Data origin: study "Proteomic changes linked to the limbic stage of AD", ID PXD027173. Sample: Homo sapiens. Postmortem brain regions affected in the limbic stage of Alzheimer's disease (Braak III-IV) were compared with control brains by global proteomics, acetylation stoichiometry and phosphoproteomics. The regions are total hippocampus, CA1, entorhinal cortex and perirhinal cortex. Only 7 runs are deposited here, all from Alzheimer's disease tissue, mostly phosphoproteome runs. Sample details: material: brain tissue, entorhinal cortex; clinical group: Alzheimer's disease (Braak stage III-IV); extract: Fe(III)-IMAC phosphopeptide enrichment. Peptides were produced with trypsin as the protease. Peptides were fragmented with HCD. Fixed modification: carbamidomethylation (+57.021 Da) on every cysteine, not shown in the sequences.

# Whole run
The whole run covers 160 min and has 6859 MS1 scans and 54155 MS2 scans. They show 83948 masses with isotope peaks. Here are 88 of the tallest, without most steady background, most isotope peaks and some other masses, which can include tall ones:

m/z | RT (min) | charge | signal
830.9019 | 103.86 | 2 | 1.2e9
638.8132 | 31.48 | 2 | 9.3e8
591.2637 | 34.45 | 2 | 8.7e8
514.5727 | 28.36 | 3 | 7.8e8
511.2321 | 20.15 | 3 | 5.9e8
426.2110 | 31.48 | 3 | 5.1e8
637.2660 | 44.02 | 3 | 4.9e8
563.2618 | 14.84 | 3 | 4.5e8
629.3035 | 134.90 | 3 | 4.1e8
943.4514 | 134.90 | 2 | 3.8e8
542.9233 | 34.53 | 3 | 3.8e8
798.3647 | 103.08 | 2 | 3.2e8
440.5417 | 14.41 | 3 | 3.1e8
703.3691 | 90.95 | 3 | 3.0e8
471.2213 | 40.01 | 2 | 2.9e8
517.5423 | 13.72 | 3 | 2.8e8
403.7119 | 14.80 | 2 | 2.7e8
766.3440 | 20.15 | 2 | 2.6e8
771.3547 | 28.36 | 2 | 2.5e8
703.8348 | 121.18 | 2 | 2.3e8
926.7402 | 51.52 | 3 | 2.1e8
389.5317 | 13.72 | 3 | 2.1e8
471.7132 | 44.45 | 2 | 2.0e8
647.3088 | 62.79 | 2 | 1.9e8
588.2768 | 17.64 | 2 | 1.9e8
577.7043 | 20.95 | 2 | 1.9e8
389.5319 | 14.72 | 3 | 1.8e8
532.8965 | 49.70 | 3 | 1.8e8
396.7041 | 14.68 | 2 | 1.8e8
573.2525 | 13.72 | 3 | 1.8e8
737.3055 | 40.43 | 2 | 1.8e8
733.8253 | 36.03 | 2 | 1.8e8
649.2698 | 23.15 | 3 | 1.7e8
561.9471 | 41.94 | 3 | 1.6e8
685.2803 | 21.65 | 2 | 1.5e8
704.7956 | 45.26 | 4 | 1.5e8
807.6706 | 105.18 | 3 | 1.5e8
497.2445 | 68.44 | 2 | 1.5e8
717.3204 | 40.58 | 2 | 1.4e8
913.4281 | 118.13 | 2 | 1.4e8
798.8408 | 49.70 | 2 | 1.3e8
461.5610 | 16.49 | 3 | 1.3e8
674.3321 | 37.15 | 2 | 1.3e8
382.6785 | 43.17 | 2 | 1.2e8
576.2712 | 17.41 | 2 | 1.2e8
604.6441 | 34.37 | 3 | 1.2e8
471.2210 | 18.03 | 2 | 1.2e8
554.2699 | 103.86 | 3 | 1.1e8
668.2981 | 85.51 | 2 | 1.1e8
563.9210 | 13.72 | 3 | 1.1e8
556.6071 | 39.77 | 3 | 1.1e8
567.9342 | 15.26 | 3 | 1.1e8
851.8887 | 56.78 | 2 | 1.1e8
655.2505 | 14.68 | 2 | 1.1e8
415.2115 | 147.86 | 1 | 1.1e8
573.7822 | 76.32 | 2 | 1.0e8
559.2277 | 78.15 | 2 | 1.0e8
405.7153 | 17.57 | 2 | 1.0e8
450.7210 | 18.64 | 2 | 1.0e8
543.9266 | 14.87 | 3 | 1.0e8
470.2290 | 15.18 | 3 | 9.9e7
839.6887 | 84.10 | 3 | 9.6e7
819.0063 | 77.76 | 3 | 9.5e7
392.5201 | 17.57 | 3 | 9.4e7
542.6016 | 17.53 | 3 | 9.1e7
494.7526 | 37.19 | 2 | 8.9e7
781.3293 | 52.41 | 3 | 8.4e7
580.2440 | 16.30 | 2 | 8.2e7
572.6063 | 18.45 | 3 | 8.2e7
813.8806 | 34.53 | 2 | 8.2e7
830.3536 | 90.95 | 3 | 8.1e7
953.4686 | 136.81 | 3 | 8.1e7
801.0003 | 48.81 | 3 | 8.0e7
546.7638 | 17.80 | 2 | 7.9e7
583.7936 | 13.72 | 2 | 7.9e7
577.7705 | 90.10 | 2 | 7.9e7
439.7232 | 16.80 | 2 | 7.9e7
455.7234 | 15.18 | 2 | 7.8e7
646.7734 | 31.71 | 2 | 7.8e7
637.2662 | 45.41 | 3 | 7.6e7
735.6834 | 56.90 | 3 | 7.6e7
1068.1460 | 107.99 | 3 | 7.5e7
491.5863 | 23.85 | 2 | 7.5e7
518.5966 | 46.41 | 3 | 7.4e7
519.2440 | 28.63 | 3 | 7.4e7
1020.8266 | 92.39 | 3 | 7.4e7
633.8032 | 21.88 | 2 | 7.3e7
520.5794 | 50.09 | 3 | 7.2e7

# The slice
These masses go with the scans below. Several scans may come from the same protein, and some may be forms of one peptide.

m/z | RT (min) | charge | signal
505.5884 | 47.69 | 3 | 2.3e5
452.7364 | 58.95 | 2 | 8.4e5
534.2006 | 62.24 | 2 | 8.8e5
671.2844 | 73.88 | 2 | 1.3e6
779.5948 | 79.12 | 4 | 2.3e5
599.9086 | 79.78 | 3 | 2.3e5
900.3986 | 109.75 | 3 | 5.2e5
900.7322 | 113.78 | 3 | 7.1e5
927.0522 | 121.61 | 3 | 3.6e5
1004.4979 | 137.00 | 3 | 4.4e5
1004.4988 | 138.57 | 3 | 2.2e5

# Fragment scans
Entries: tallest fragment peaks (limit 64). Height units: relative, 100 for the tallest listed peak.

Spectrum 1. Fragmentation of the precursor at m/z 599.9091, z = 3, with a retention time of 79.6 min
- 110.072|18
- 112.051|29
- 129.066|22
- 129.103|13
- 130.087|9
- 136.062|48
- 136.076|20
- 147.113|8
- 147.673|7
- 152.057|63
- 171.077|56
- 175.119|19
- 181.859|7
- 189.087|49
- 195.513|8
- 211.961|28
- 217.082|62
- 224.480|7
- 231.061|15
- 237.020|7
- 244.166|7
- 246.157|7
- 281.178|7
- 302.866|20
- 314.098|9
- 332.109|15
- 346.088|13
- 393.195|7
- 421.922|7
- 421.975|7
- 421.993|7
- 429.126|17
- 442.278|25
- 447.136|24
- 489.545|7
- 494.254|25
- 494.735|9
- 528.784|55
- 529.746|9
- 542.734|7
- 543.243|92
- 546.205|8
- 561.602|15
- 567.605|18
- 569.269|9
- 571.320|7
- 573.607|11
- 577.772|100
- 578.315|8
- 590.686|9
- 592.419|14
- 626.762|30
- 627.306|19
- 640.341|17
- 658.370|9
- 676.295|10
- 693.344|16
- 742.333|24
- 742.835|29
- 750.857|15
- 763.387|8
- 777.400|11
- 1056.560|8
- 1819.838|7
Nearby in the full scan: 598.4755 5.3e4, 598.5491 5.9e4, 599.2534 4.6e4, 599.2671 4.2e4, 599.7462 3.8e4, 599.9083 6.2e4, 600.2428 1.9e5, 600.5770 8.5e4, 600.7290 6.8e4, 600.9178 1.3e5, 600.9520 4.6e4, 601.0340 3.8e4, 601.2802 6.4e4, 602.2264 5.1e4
Fragment annotation: 175.12 [y1]; 246.16 [y2]; 442.28 [y4]; 571.32 [y5]; 494.74 [y8^2]; 626.76 [y10^2]; 676.30 [y11^2]; 489.55 [y12^3]; 217.08 [b2]; 332.11 [b3]; 447.14 [b4]; 546.21 [b5]; 640.34 [y6-H3PO4]; 777.40 [y7-H3PO4]; 577.77 [y10-H3PO4^2]; 627.31 [y11-H3PO4^2]; 742.33 [y13-H3PO4^2]; 314.10 [b3-H2O]; 429.13 [b4-H2O]; 189.09 [a2]; 346.09 [internal DDD]; 110.07 [imm(H)]; 742.84 [y13-H3PO4^2+i]
Possible identities: {"TDDDVPS[Phospho]LHS[Phospho]EPVAR": "99%"}
Source protein: Metabotropic glutamate receptor 5 (GRM5, P41594)

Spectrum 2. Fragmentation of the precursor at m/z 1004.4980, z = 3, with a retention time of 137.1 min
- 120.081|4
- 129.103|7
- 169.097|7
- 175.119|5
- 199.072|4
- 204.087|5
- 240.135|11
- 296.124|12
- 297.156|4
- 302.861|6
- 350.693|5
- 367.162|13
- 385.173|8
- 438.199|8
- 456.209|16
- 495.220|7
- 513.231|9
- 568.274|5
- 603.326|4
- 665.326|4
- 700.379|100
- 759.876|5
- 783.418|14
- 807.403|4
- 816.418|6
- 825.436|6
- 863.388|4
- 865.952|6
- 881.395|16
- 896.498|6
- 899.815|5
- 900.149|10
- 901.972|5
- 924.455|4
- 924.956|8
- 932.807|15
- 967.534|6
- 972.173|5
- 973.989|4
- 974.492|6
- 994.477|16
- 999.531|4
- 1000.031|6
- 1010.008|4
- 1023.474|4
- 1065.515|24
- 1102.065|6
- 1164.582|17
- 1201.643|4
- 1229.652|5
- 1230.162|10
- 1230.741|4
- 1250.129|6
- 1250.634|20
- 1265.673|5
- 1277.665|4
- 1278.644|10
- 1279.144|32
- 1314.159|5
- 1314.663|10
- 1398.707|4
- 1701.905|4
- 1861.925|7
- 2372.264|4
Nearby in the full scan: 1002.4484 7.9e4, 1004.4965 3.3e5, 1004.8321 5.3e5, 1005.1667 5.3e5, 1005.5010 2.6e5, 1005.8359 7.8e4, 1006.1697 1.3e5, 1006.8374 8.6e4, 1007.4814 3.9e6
Fragment annotation: 175.12 [y1]; 603.33 [y5]; 700.38 [y6]; 350.69 [y6^2]; 994.48 [y8]; 1065.52 [y9]; 1164.58 [y10]; 1277.67 [y11]; 1250.13 [y23^2]; 1278.64 [y24^2]; 1314.16 [y25^2]; 385.17 [b4]; 456.21 [b5]; 513.23 [b6]; 881.40 [b10]; 1023.47 [b12]; 924.46 [b19^2]; 973.99 [b20^2]; 783.42 [y7-H3PO4]; 896.50 [y8-H3PO4]; 967.53 [y9-H3PO4]; 1229.65 [y24-H3PO4^2]; 199.07 [b2-H2O]; 296.12 [b3-H2O]; 367.16 [b4-H2O]; 438.20 [b5-H2O]; 495.22 [b6-H2O]; 863.39 [b10-H2O]; 169.10 [internal PA]; 240.14 [internal PAA]; 297.16 [internal PAAG]; 120.08 [imm(F)]; 924.96 [b19^2+i]; 974.49 [b20^2+i]; 1230.16 [y24-H3PO4^2+i]; 1314.66 [y25^2+i]
Possible identities: {"ESPAAGPEAAAAKPDLEELVALT[Phospho]PPSPFR": "90%"}
Source protein: Metabotropic glutamate receptor 5 (GRM5, P41594)

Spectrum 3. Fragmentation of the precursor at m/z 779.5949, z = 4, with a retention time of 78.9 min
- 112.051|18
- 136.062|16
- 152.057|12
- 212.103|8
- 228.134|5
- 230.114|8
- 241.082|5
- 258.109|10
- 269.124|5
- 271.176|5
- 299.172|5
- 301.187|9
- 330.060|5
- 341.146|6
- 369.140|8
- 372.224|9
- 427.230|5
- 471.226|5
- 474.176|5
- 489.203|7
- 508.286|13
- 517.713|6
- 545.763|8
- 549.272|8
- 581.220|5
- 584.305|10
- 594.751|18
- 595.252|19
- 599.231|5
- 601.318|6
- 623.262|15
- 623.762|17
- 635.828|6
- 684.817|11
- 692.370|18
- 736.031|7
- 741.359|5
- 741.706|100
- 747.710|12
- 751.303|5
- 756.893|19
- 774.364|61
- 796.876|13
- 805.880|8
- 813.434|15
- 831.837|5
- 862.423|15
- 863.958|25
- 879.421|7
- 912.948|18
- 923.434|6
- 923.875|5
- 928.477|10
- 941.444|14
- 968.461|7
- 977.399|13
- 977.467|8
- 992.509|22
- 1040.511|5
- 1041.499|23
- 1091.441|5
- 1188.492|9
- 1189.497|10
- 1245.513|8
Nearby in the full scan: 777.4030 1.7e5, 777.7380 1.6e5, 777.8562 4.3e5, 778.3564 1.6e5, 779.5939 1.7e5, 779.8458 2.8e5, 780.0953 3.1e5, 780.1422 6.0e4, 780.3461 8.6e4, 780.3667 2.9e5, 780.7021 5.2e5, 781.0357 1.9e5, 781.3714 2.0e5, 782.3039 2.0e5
Fragment annotation: 301.19 [y3]; 372.22 [y4]; 584.31 [y6]; 751.30 [y7]; 977.40 [y9]; 489.20 [y9^2]; 517.71 [y10^2]; 1091.44 [y11]; 1188.49 [y12]; 594.75 [y12^2]; 1245.51 [y13]; 623.26 [y13^2]; 923.88 [y21^2]; 228.13 [b3]; 299.17 [b4]; 427.23 [b6]; 941.44 [b14]; 1040.51 [b15]; 879.42 [y9-H3PO4]; 545.76 [y12-H3PO4^2]; 923.43 [b14-H2O]; 271.18 [a4]; 212.10 [internal GPG]; 230.11 [internal GAT]; 269.12 [internal GPGG]; 341.15 [internal GGPE]; 595.25 [y12^2+i]; 623.76 [y13^2+i]; 1189.50 [y12+i]
Possible identities: {"GLGAGAGAGGSAGGVGATGGAGCAGAGPGGPES[Phospho]PDAGPK": "90%"}
Source protein: Metabotropic glutamate receptor 5 (GRM5, P41594)

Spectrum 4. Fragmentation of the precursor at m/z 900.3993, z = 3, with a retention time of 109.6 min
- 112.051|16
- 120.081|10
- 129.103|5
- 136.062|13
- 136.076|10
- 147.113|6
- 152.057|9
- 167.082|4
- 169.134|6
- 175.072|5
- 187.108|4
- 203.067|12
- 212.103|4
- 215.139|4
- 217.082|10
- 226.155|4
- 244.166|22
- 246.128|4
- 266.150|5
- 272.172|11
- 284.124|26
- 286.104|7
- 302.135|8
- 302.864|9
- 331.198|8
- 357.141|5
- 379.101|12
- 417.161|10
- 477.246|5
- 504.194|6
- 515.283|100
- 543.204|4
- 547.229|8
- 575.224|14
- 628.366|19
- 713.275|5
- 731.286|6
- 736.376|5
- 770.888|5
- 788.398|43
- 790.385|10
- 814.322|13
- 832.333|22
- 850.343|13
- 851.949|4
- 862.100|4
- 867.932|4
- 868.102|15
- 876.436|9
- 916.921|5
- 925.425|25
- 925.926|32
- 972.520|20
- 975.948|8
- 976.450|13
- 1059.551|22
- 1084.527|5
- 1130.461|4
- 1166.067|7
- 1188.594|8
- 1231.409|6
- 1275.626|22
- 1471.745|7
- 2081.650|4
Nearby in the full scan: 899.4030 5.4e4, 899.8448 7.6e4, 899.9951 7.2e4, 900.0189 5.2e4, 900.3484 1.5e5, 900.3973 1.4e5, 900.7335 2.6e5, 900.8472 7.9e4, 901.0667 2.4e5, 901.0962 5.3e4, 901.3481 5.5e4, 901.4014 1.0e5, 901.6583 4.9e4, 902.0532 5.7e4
Fragment annotation: 147.11 [y1]; 244.17 [y2]; 331.20 [y3]; 515.28 [y5]; 628.37 [y6]; 788.40 [y7]; 972.52 [y9]; 1059.55 [y10]; 1188.59 [y11]; 1275.63 [y12]; 1471.75 [y14]; 736.38 [y14^2]; 925.43 [y17^2]; 975.95 [y18^2]; 203.07 [b2]; 302.14 [b3]; 417.16 [b4]; 504.19 [b5]; 850.34 [b9]; 129.10 [y1-H2O]; 226.16 [y2-H2O]; 770.89 [y15-H3PO4^2]; 876.44 [y17-H3PO4^2]; 284.12 [b3-H2O]; 543.20 [b6-H2O]; 731.29 [b8-H2O]; 832.33 [b9-H2O]; 1130.46 [b12-H3PO4]; 175.07 [a2]; 187.11 [internal SV]; 212.10 [internal PN]; 217.08 [internal SE]; 379.10 [internal PNS[Phospho]]; 575.22 [internal PNS[Phospho]PV]; 925.93 [y17^2+i]; 976.45 [y18^2+i]
Possible identities: {"DSVDSGSTTPNS[Phospho]PVSESALCIPSSPK": "99%"}
Source protein: Metabotropic glutamate receptor 5 (GRM5, P41594)

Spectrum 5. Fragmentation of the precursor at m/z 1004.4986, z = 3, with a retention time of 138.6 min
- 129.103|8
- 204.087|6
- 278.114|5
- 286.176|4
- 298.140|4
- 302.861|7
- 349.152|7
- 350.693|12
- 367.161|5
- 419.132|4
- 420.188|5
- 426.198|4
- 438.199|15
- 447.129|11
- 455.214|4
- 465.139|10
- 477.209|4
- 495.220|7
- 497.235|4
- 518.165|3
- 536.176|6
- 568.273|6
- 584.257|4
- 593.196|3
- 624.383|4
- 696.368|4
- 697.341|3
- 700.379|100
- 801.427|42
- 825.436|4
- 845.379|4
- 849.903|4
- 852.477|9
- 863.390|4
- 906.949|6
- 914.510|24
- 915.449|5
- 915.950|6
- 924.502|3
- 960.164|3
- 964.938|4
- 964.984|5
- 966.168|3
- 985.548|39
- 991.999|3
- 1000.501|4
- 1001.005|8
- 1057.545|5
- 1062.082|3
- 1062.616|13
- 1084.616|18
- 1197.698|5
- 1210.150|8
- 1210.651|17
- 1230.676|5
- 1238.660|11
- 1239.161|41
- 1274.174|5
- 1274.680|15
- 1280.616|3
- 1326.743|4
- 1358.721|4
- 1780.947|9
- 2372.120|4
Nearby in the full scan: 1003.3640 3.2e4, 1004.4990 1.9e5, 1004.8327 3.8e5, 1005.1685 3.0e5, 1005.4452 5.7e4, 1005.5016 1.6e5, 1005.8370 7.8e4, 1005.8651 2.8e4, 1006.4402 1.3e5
Fragment annotation: 700.38 [y6]; 350.69 [y6^2]; 801.43 [y7]; 914.51 [y8]; 985.55 [y9]; 1084.62 [y10]; 1197.70 [y11]; 1326.74 [y12]; 1780.95 [y16]; 1210.15 [y23^2]; 1238.66 [y24^2]; 1274.17 [y25^2]; 465.14 [b4]; 536.18 [b5]; 593.20 [b6]; 367.16 [b4-H3PO4]; 447.13 [b4-H2O]; 438.20 [b5-H3PO4]; 518.17 [b5-H2O]; 495.22 [b6-H3PO4]; 863.39 [b10-H3PO4]; 915.45 [b19-H3PO4^2]; 964.98 [b20-H3PO4^2]; 1000.50 [b21-H3PO4^2]; 286.18 [internal ALT]; 298.14 [internal PEA]; 455.21 [internal PDLE]; 584.26 [internal PDLEE]; 697.34 [internal PDLEEL]; 915.95 [b19-H3PO4^2+i]; 1001.01 [b21-H3PO4^2+i]; 1210.65 [y23^2+i]
Possible identities: {"ES[Phospho]PAAGPEAAAAKPDLEELVALTPPSPFR": "90%"}
Source protein: Metabotropic glutamate receptor 5 (GRM5, P41594)

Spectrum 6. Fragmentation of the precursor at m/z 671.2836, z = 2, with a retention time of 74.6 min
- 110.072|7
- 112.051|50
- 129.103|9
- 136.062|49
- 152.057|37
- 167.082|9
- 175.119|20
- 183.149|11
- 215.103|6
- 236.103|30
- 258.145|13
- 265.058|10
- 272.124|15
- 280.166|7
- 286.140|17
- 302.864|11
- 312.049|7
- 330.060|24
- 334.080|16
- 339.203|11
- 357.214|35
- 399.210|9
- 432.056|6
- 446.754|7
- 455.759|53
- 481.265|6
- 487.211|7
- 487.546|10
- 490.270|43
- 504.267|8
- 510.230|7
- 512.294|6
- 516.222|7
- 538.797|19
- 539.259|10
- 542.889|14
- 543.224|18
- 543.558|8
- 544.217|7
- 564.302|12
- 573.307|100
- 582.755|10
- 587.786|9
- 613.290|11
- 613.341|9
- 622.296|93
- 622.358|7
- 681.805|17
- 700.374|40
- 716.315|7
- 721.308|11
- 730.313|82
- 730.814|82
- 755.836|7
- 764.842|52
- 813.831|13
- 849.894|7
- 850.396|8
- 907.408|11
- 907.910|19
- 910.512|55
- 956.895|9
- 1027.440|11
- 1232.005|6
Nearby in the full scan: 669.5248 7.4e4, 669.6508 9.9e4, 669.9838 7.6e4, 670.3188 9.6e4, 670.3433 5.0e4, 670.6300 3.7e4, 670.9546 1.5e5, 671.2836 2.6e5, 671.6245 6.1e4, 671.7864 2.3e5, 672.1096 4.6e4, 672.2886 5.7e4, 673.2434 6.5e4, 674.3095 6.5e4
Fragment annotation: 175.12 [y1]; 399.21 [y3]; 512.29 [y4]; 613.34 [y5]; 700.37 [y6]; 910.51 [y8]; 455.76 [y8^2]; 539.26 [y9^2]; 587.79 [y10^2]; 265.06 [b2]; 432.06 [b3]; 446.75 [y8-H2O^2]; 490.27 [y9-H3PO4^2]; 538.80 [y10-H3PO4^2]; 167.08 [b2-H3PO4]; 334.08 [b3-H3PO4]; 544.22 [b5-H3PO4]; 622.30 [precursor-H3PO4^2]; 110.07 [imm(H)]
Possible identities: {"S[Phospho]PS[Phospho]PISTLSHR": "99%"}
Source protein: Metabotropic glutamate receptor 5 (GRM5, P41594)

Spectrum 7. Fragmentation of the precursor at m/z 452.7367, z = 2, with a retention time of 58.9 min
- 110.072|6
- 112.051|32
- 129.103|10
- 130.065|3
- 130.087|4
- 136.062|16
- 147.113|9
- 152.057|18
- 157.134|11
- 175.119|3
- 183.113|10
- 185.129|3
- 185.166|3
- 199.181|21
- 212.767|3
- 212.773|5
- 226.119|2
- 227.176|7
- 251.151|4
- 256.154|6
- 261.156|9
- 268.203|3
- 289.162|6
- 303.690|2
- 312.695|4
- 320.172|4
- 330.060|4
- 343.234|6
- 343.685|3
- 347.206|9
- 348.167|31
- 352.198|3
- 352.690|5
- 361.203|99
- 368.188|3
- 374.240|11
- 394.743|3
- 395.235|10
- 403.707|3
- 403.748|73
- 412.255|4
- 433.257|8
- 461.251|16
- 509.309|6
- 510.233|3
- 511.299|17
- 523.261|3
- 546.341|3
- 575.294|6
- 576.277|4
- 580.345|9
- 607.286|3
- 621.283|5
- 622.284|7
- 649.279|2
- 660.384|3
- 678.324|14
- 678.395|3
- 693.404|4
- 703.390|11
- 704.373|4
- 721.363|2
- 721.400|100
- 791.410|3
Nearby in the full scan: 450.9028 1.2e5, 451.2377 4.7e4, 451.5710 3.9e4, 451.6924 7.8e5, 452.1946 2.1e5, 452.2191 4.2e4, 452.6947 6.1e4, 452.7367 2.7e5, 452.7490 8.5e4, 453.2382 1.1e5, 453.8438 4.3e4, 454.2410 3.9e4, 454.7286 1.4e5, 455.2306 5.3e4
Fragment annotation: 147.11 [y1]; 261.16 [y2]; 374.24 [y3]; 511.30 [y4]; 256.15 [y4^2]; 312.70 [y5^2]; 129.10 [y1-H2O]; 130.09 [y1-NH3]; 693.40 [y6-H3PO4]; 347.21 [y6-H3PO4^2]; 183.11 [b2-H3PO4]; 433.26 [b4-H3PO4]; 546.34 [b5-H3PO4]; 660.38 [b6-H3PO4]; 403.75 [precursor-H3PO4^2]; 110.07 [imm(H)]
Possible identities: {"LS[Phospho]IHINK": "99%"}
Source protein: Metabotropic glutamate receptor 5 (GRM5, P41594)

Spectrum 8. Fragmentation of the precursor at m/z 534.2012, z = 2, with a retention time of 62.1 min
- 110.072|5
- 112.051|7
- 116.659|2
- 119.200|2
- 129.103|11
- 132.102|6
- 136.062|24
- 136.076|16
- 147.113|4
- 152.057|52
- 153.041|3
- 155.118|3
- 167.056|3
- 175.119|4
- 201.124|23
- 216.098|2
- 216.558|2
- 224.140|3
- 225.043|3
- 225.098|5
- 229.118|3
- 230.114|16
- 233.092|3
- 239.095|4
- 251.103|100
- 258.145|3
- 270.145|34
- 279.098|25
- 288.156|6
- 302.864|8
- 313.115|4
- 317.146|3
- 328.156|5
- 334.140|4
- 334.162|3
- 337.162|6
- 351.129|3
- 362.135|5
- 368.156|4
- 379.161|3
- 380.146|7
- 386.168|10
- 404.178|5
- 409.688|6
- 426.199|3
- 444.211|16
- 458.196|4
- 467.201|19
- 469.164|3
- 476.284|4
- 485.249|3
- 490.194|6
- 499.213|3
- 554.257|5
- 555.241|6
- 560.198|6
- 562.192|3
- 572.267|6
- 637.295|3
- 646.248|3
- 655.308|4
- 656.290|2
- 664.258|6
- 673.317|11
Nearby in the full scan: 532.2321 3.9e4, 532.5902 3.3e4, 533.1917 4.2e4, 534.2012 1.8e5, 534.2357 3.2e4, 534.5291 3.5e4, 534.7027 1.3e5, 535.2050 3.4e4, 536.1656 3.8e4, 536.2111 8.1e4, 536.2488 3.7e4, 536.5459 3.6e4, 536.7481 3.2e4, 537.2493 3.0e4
Fragment annotation: 132.10 [y1]; 560.20 [y5]; 279.10 [b2]; 380.15 [b3]; 201.12 [y2-H3PO4]; 288.16 [y3-H3PO4]; 362.14 [b3-H2O]; 490.19 [b4-H2O]; 664.26 [b6-H2O]; 251.10 [a2]; 317.15 [internal TQS]; 404.18 [internal TQSS]; 136.08 [imm(Y)]
Possible identities: {"DYTQSSSS[Phospho]L": "50%", "DYTQSSS[Phospho]SL": "25%", "DYTQSS[Phospho]SSL": "10%", "DYTQS[Phospho]SSSL": "10%"}
Source protein: Metabotropic glutamate receptor 5 (GRM5, P41594)

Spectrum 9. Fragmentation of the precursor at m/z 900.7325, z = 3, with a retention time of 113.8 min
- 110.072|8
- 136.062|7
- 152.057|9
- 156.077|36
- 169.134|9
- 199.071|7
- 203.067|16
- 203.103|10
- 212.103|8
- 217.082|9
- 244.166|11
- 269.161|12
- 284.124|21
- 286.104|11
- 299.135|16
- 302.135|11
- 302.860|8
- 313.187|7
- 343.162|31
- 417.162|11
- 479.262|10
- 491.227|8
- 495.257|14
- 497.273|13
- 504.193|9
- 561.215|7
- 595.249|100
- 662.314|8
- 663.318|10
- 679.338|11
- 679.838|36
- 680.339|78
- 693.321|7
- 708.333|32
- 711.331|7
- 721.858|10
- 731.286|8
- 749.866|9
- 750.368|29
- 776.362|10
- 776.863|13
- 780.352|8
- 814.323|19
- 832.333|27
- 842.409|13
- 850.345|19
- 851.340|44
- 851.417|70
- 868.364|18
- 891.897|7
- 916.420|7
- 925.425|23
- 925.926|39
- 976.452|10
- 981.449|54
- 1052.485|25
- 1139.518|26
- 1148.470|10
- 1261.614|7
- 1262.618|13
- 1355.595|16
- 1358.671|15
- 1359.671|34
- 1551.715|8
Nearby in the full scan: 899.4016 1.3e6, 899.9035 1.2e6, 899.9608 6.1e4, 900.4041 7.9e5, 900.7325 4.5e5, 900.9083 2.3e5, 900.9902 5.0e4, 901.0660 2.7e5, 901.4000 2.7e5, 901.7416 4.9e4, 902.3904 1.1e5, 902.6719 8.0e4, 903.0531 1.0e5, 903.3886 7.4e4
Fragment annotation: 244.17 [y2]; 595.25 [y5]; 708.33 [y6]; 868.36 [y7]; 981.45 [y8]; 491.23 [y8^2]; 1052.49 [y9]; 1139.52 [y10]; 1355.60 [y12]; 1551.72 [y14]; 776.36 [y14^2]; 925.43 [y17^2]; 203.07 [b2]; 302.14 [b3]; 417.16 [b4]; 504.19 [b5]; 561.22 [b6]; 850.35 [b9]; 1148.47 [b12]; 313.19 [y3-H3PO4]; 497.27 [y5-H3PO4]; 851.34 [y7-NH3]; 916.42 [y17-H2O^2]; 284.12 [b3-H2O]; 731.29 [b8-H2O]; 832.33 [b9-H2O]; 199.07 [internal SE-H2O]; 203.10 [internal TT]; 212.10 [internal PN]; 217.08 [internal SE]; 299.14 [internal PNS]; 495.26 [internal PNSPV]; 776.86 [y14^2+i]; 925.93 [y17^2+i]
Possible identities: {"DSVDSGSTTPNSPVSESALCIPSS[Phospho]PK as its M+1 isotope": "95%"}
Source protein: Metabotropic glutamate receptor 5 (GRM5, P41594)

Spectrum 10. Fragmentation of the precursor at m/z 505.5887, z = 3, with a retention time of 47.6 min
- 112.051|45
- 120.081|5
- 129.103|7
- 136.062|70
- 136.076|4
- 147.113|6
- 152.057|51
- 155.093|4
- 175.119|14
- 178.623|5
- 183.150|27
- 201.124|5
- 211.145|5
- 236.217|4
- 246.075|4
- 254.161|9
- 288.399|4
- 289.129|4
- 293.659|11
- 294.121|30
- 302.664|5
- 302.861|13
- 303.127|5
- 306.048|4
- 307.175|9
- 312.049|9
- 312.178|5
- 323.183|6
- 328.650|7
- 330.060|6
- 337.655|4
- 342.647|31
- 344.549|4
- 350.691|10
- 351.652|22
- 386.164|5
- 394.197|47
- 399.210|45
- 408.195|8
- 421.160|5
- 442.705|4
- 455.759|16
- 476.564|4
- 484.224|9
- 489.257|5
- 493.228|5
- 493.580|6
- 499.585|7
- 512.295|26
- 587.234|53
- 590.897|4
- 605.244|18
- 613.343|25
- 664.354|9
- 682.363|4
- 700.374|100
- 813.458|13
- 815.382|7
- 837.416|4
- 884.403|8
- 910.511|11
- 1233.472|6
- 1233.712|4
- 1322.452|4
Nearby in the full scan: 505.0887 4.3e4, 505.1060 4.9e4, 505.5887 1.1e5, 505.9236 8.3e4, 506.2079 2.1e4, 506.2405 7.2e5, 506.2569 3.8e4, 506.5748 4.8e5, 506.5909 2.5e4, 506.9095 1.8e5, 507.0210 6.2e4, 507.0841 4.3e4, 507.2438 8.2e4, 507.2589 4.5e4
Relative to scan 6, this peptide measures about 173.19 Da heavier. The peaks in common include scan 6's y1, y3, y4, y5, y6, y8 and y8^2. Moved by the same mass: scan 6's b3 to 605.24 (b5 here).
Fragment annotation: 175.12 [y1]; 312.18 [y2]; 399.21 [y3]; 512.30 [y4]; 613.34 [y5]; 307.18 [y5^2]; 700.37 [y6]; 350.69 [y6^2]; 813.46 [y7]; 910.51 [y8]; 455.76 [y8^2]; 254.16 [b2]; 421.16 [b3]; 605.24 [b5]; 303.13 [b5^2]; 351.65 [b6^2]; 815.38 [b7]; 408.20 [b7^2]; 682.36 [y6-H2O]; 323.18 [b3-H3PO4]; 587.23 [b5-H2O]; 294.12 [b5-H2O^2]; 302.66 [b6-H3PO4^2]; 342.65 [b6-H2O^2]; 884.40 [b8-H2O]; 442.71 [b8-H2O^2]; 493.23 [b9-H2O^2]; 499.59 [precursor-H2O^3]; 183.15 [internal PI-CO]; 201.12 [internal IS]; 211.15 [internal PI]
Possible identities: {"PRS[Phospho]PSPISTLSHR": "99%"}
Source protein: Metabotropic glutamate receptor 5 (GRM5, P41594)

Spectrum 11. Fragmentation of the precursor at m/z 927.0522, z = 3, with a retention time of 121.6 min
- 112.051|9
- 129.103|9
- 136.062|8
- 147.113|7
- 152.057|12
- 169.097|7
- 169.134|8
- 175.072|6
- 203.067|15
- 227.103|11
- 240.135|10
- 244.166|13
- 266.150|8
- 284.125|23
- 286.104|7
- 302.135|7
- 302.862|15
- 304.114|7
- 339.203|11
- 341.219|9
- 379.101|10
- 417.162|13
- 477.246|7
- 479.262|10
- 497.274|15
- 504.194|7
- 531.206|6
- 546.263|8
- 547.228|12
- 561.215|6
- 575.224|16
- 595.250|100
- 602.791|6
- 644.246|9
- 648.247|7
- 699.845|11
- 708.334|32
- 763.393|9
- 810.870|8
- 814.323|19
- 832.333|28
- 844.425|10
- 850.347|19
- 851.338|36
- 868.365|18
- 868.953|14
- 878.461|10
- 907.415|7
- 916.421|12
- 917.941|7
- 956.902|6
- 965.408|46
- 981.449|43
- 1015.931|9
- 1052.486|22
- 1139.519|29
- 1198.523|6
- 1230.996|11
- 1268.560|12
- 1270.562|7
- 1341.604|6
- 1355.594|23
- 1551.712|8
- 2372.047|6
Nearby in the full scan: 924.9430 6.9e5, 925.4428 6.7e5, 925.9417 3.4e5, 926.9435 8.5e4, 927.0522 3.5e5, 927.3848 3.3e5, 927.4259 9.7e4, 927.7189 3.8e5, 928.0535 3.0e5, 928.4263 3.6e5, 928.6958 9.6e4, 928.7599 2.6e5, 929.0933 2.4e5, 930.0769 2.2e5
Compared with scan 4, this peptide measures about 79.96 Da heavier. Shared peaks include that scan's b2, b3, b4, b5, b9, y1 and y2. Shifted by that mass: that scan's y5 to 595.25, y6 to 708.33, y7 to 868.37, y9 to 1052.49, y10 to 1139.52.
Fragment annotation: 147.11 [y1]; 244.17 [y2]; 595.25 [y5]; 708.33 [y6]; 868.37 [y7]; 981.45 [y8]; 1052.49 [y9]; 1139.52 [y10]; 1268.56 [y11]; 1355.59 [y12]; 1551.71 [y14]; 965.41 [y17^2]; 1015.93 [y18^2]; 203.07 [b2]; 302.14 [b3]; 417.16 [b4]; 504.19 [b5]; 561.22 [b6]; 648.25 [b7]; 850.35 [b9]; 129.10 [y1-H2O]; 497.27 [y5-H3PO4]; 851.34 [y7-NH3]; 810.87 [y15-H3PO4^2]; 916.42 [y17-H3PO4^2]; 956.90 [y17-NH3^2]; 1231.00 [y23-NH3^2]; 284.13 [b3-H2O]; 832.33 [b9-H2O]; 175.07 [a2]; 286.10 [internal SES-H2O]; 304.11 [internal SES]; 379.10 [internal PNS[Phospho]]; 575.22 [internal PNS[Phospho]PV]
Possible identities: {"DSVDSGSTTPNS[Phospho]PVSESALCIPSS[Phospho]PK": "80%", "DSVDSGSTTPNS[Phospho]PVSESALCIPS[Phospho]SPK": "15%"}
Source protein: Metabotropic glutamate receptor 5 (GRM5, P41594)

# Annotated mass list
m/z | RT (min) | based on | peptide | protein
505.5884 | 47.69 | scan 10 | PRS[Phospho]PSPISTLSHR | GRM5
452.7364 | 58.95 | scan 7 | LS[Phospho]IHINK | GRM5
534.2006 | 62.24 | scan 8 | DYTQSSSS[Phospho]L (site uncertain) | GRM5
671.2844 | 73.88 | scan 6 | S[Phospho]PS[Phospho]PISTLSHR | GRM5
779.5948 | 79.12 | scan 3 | GLGAGAGAGGSAGGVGATGGAGCAGAGPGGPES[Phospho]PDAGPK | GRM5
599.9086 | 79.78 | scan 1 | TDDDVPS[Phospho]LHS[Phospho]EPVAR | GRM5
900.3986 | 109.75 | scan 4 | DSVDSGSTTPNS[Phospho]PVSESALCIPSSPK | GRM5
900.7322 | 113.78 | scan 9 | DSVDSGSTTPNSPVSESALCIPSS[Phospho]PK as its M+1 isotope | GRM5
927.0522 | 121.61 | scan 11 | DSVDSGSTTPNS[Phospho]PVSESALCIPSS[Phospho]PK (site uncertain) | GRM5
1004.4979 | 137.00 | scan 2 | ESPAAGPEAAAAKPDLEELVALT[Phospho]PPSPFR | GRM5
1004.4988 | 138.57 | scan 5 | ES[Phospho]PAAGPEAAAAKPDLEELVALTPPSPFR | GRM5

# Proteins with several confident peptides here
- Scans 1, 2, 3, 4, 5, 6, 7, 8, 9, 10 and 11: 8 peptides of Metabotropic glutamate receptor 5 (GRM5, P41594). These scans cover residues 933-939, 960-998, 1016-1028, 1035-1049, 1142-1196 and 1204-1212 of its 1212 residues.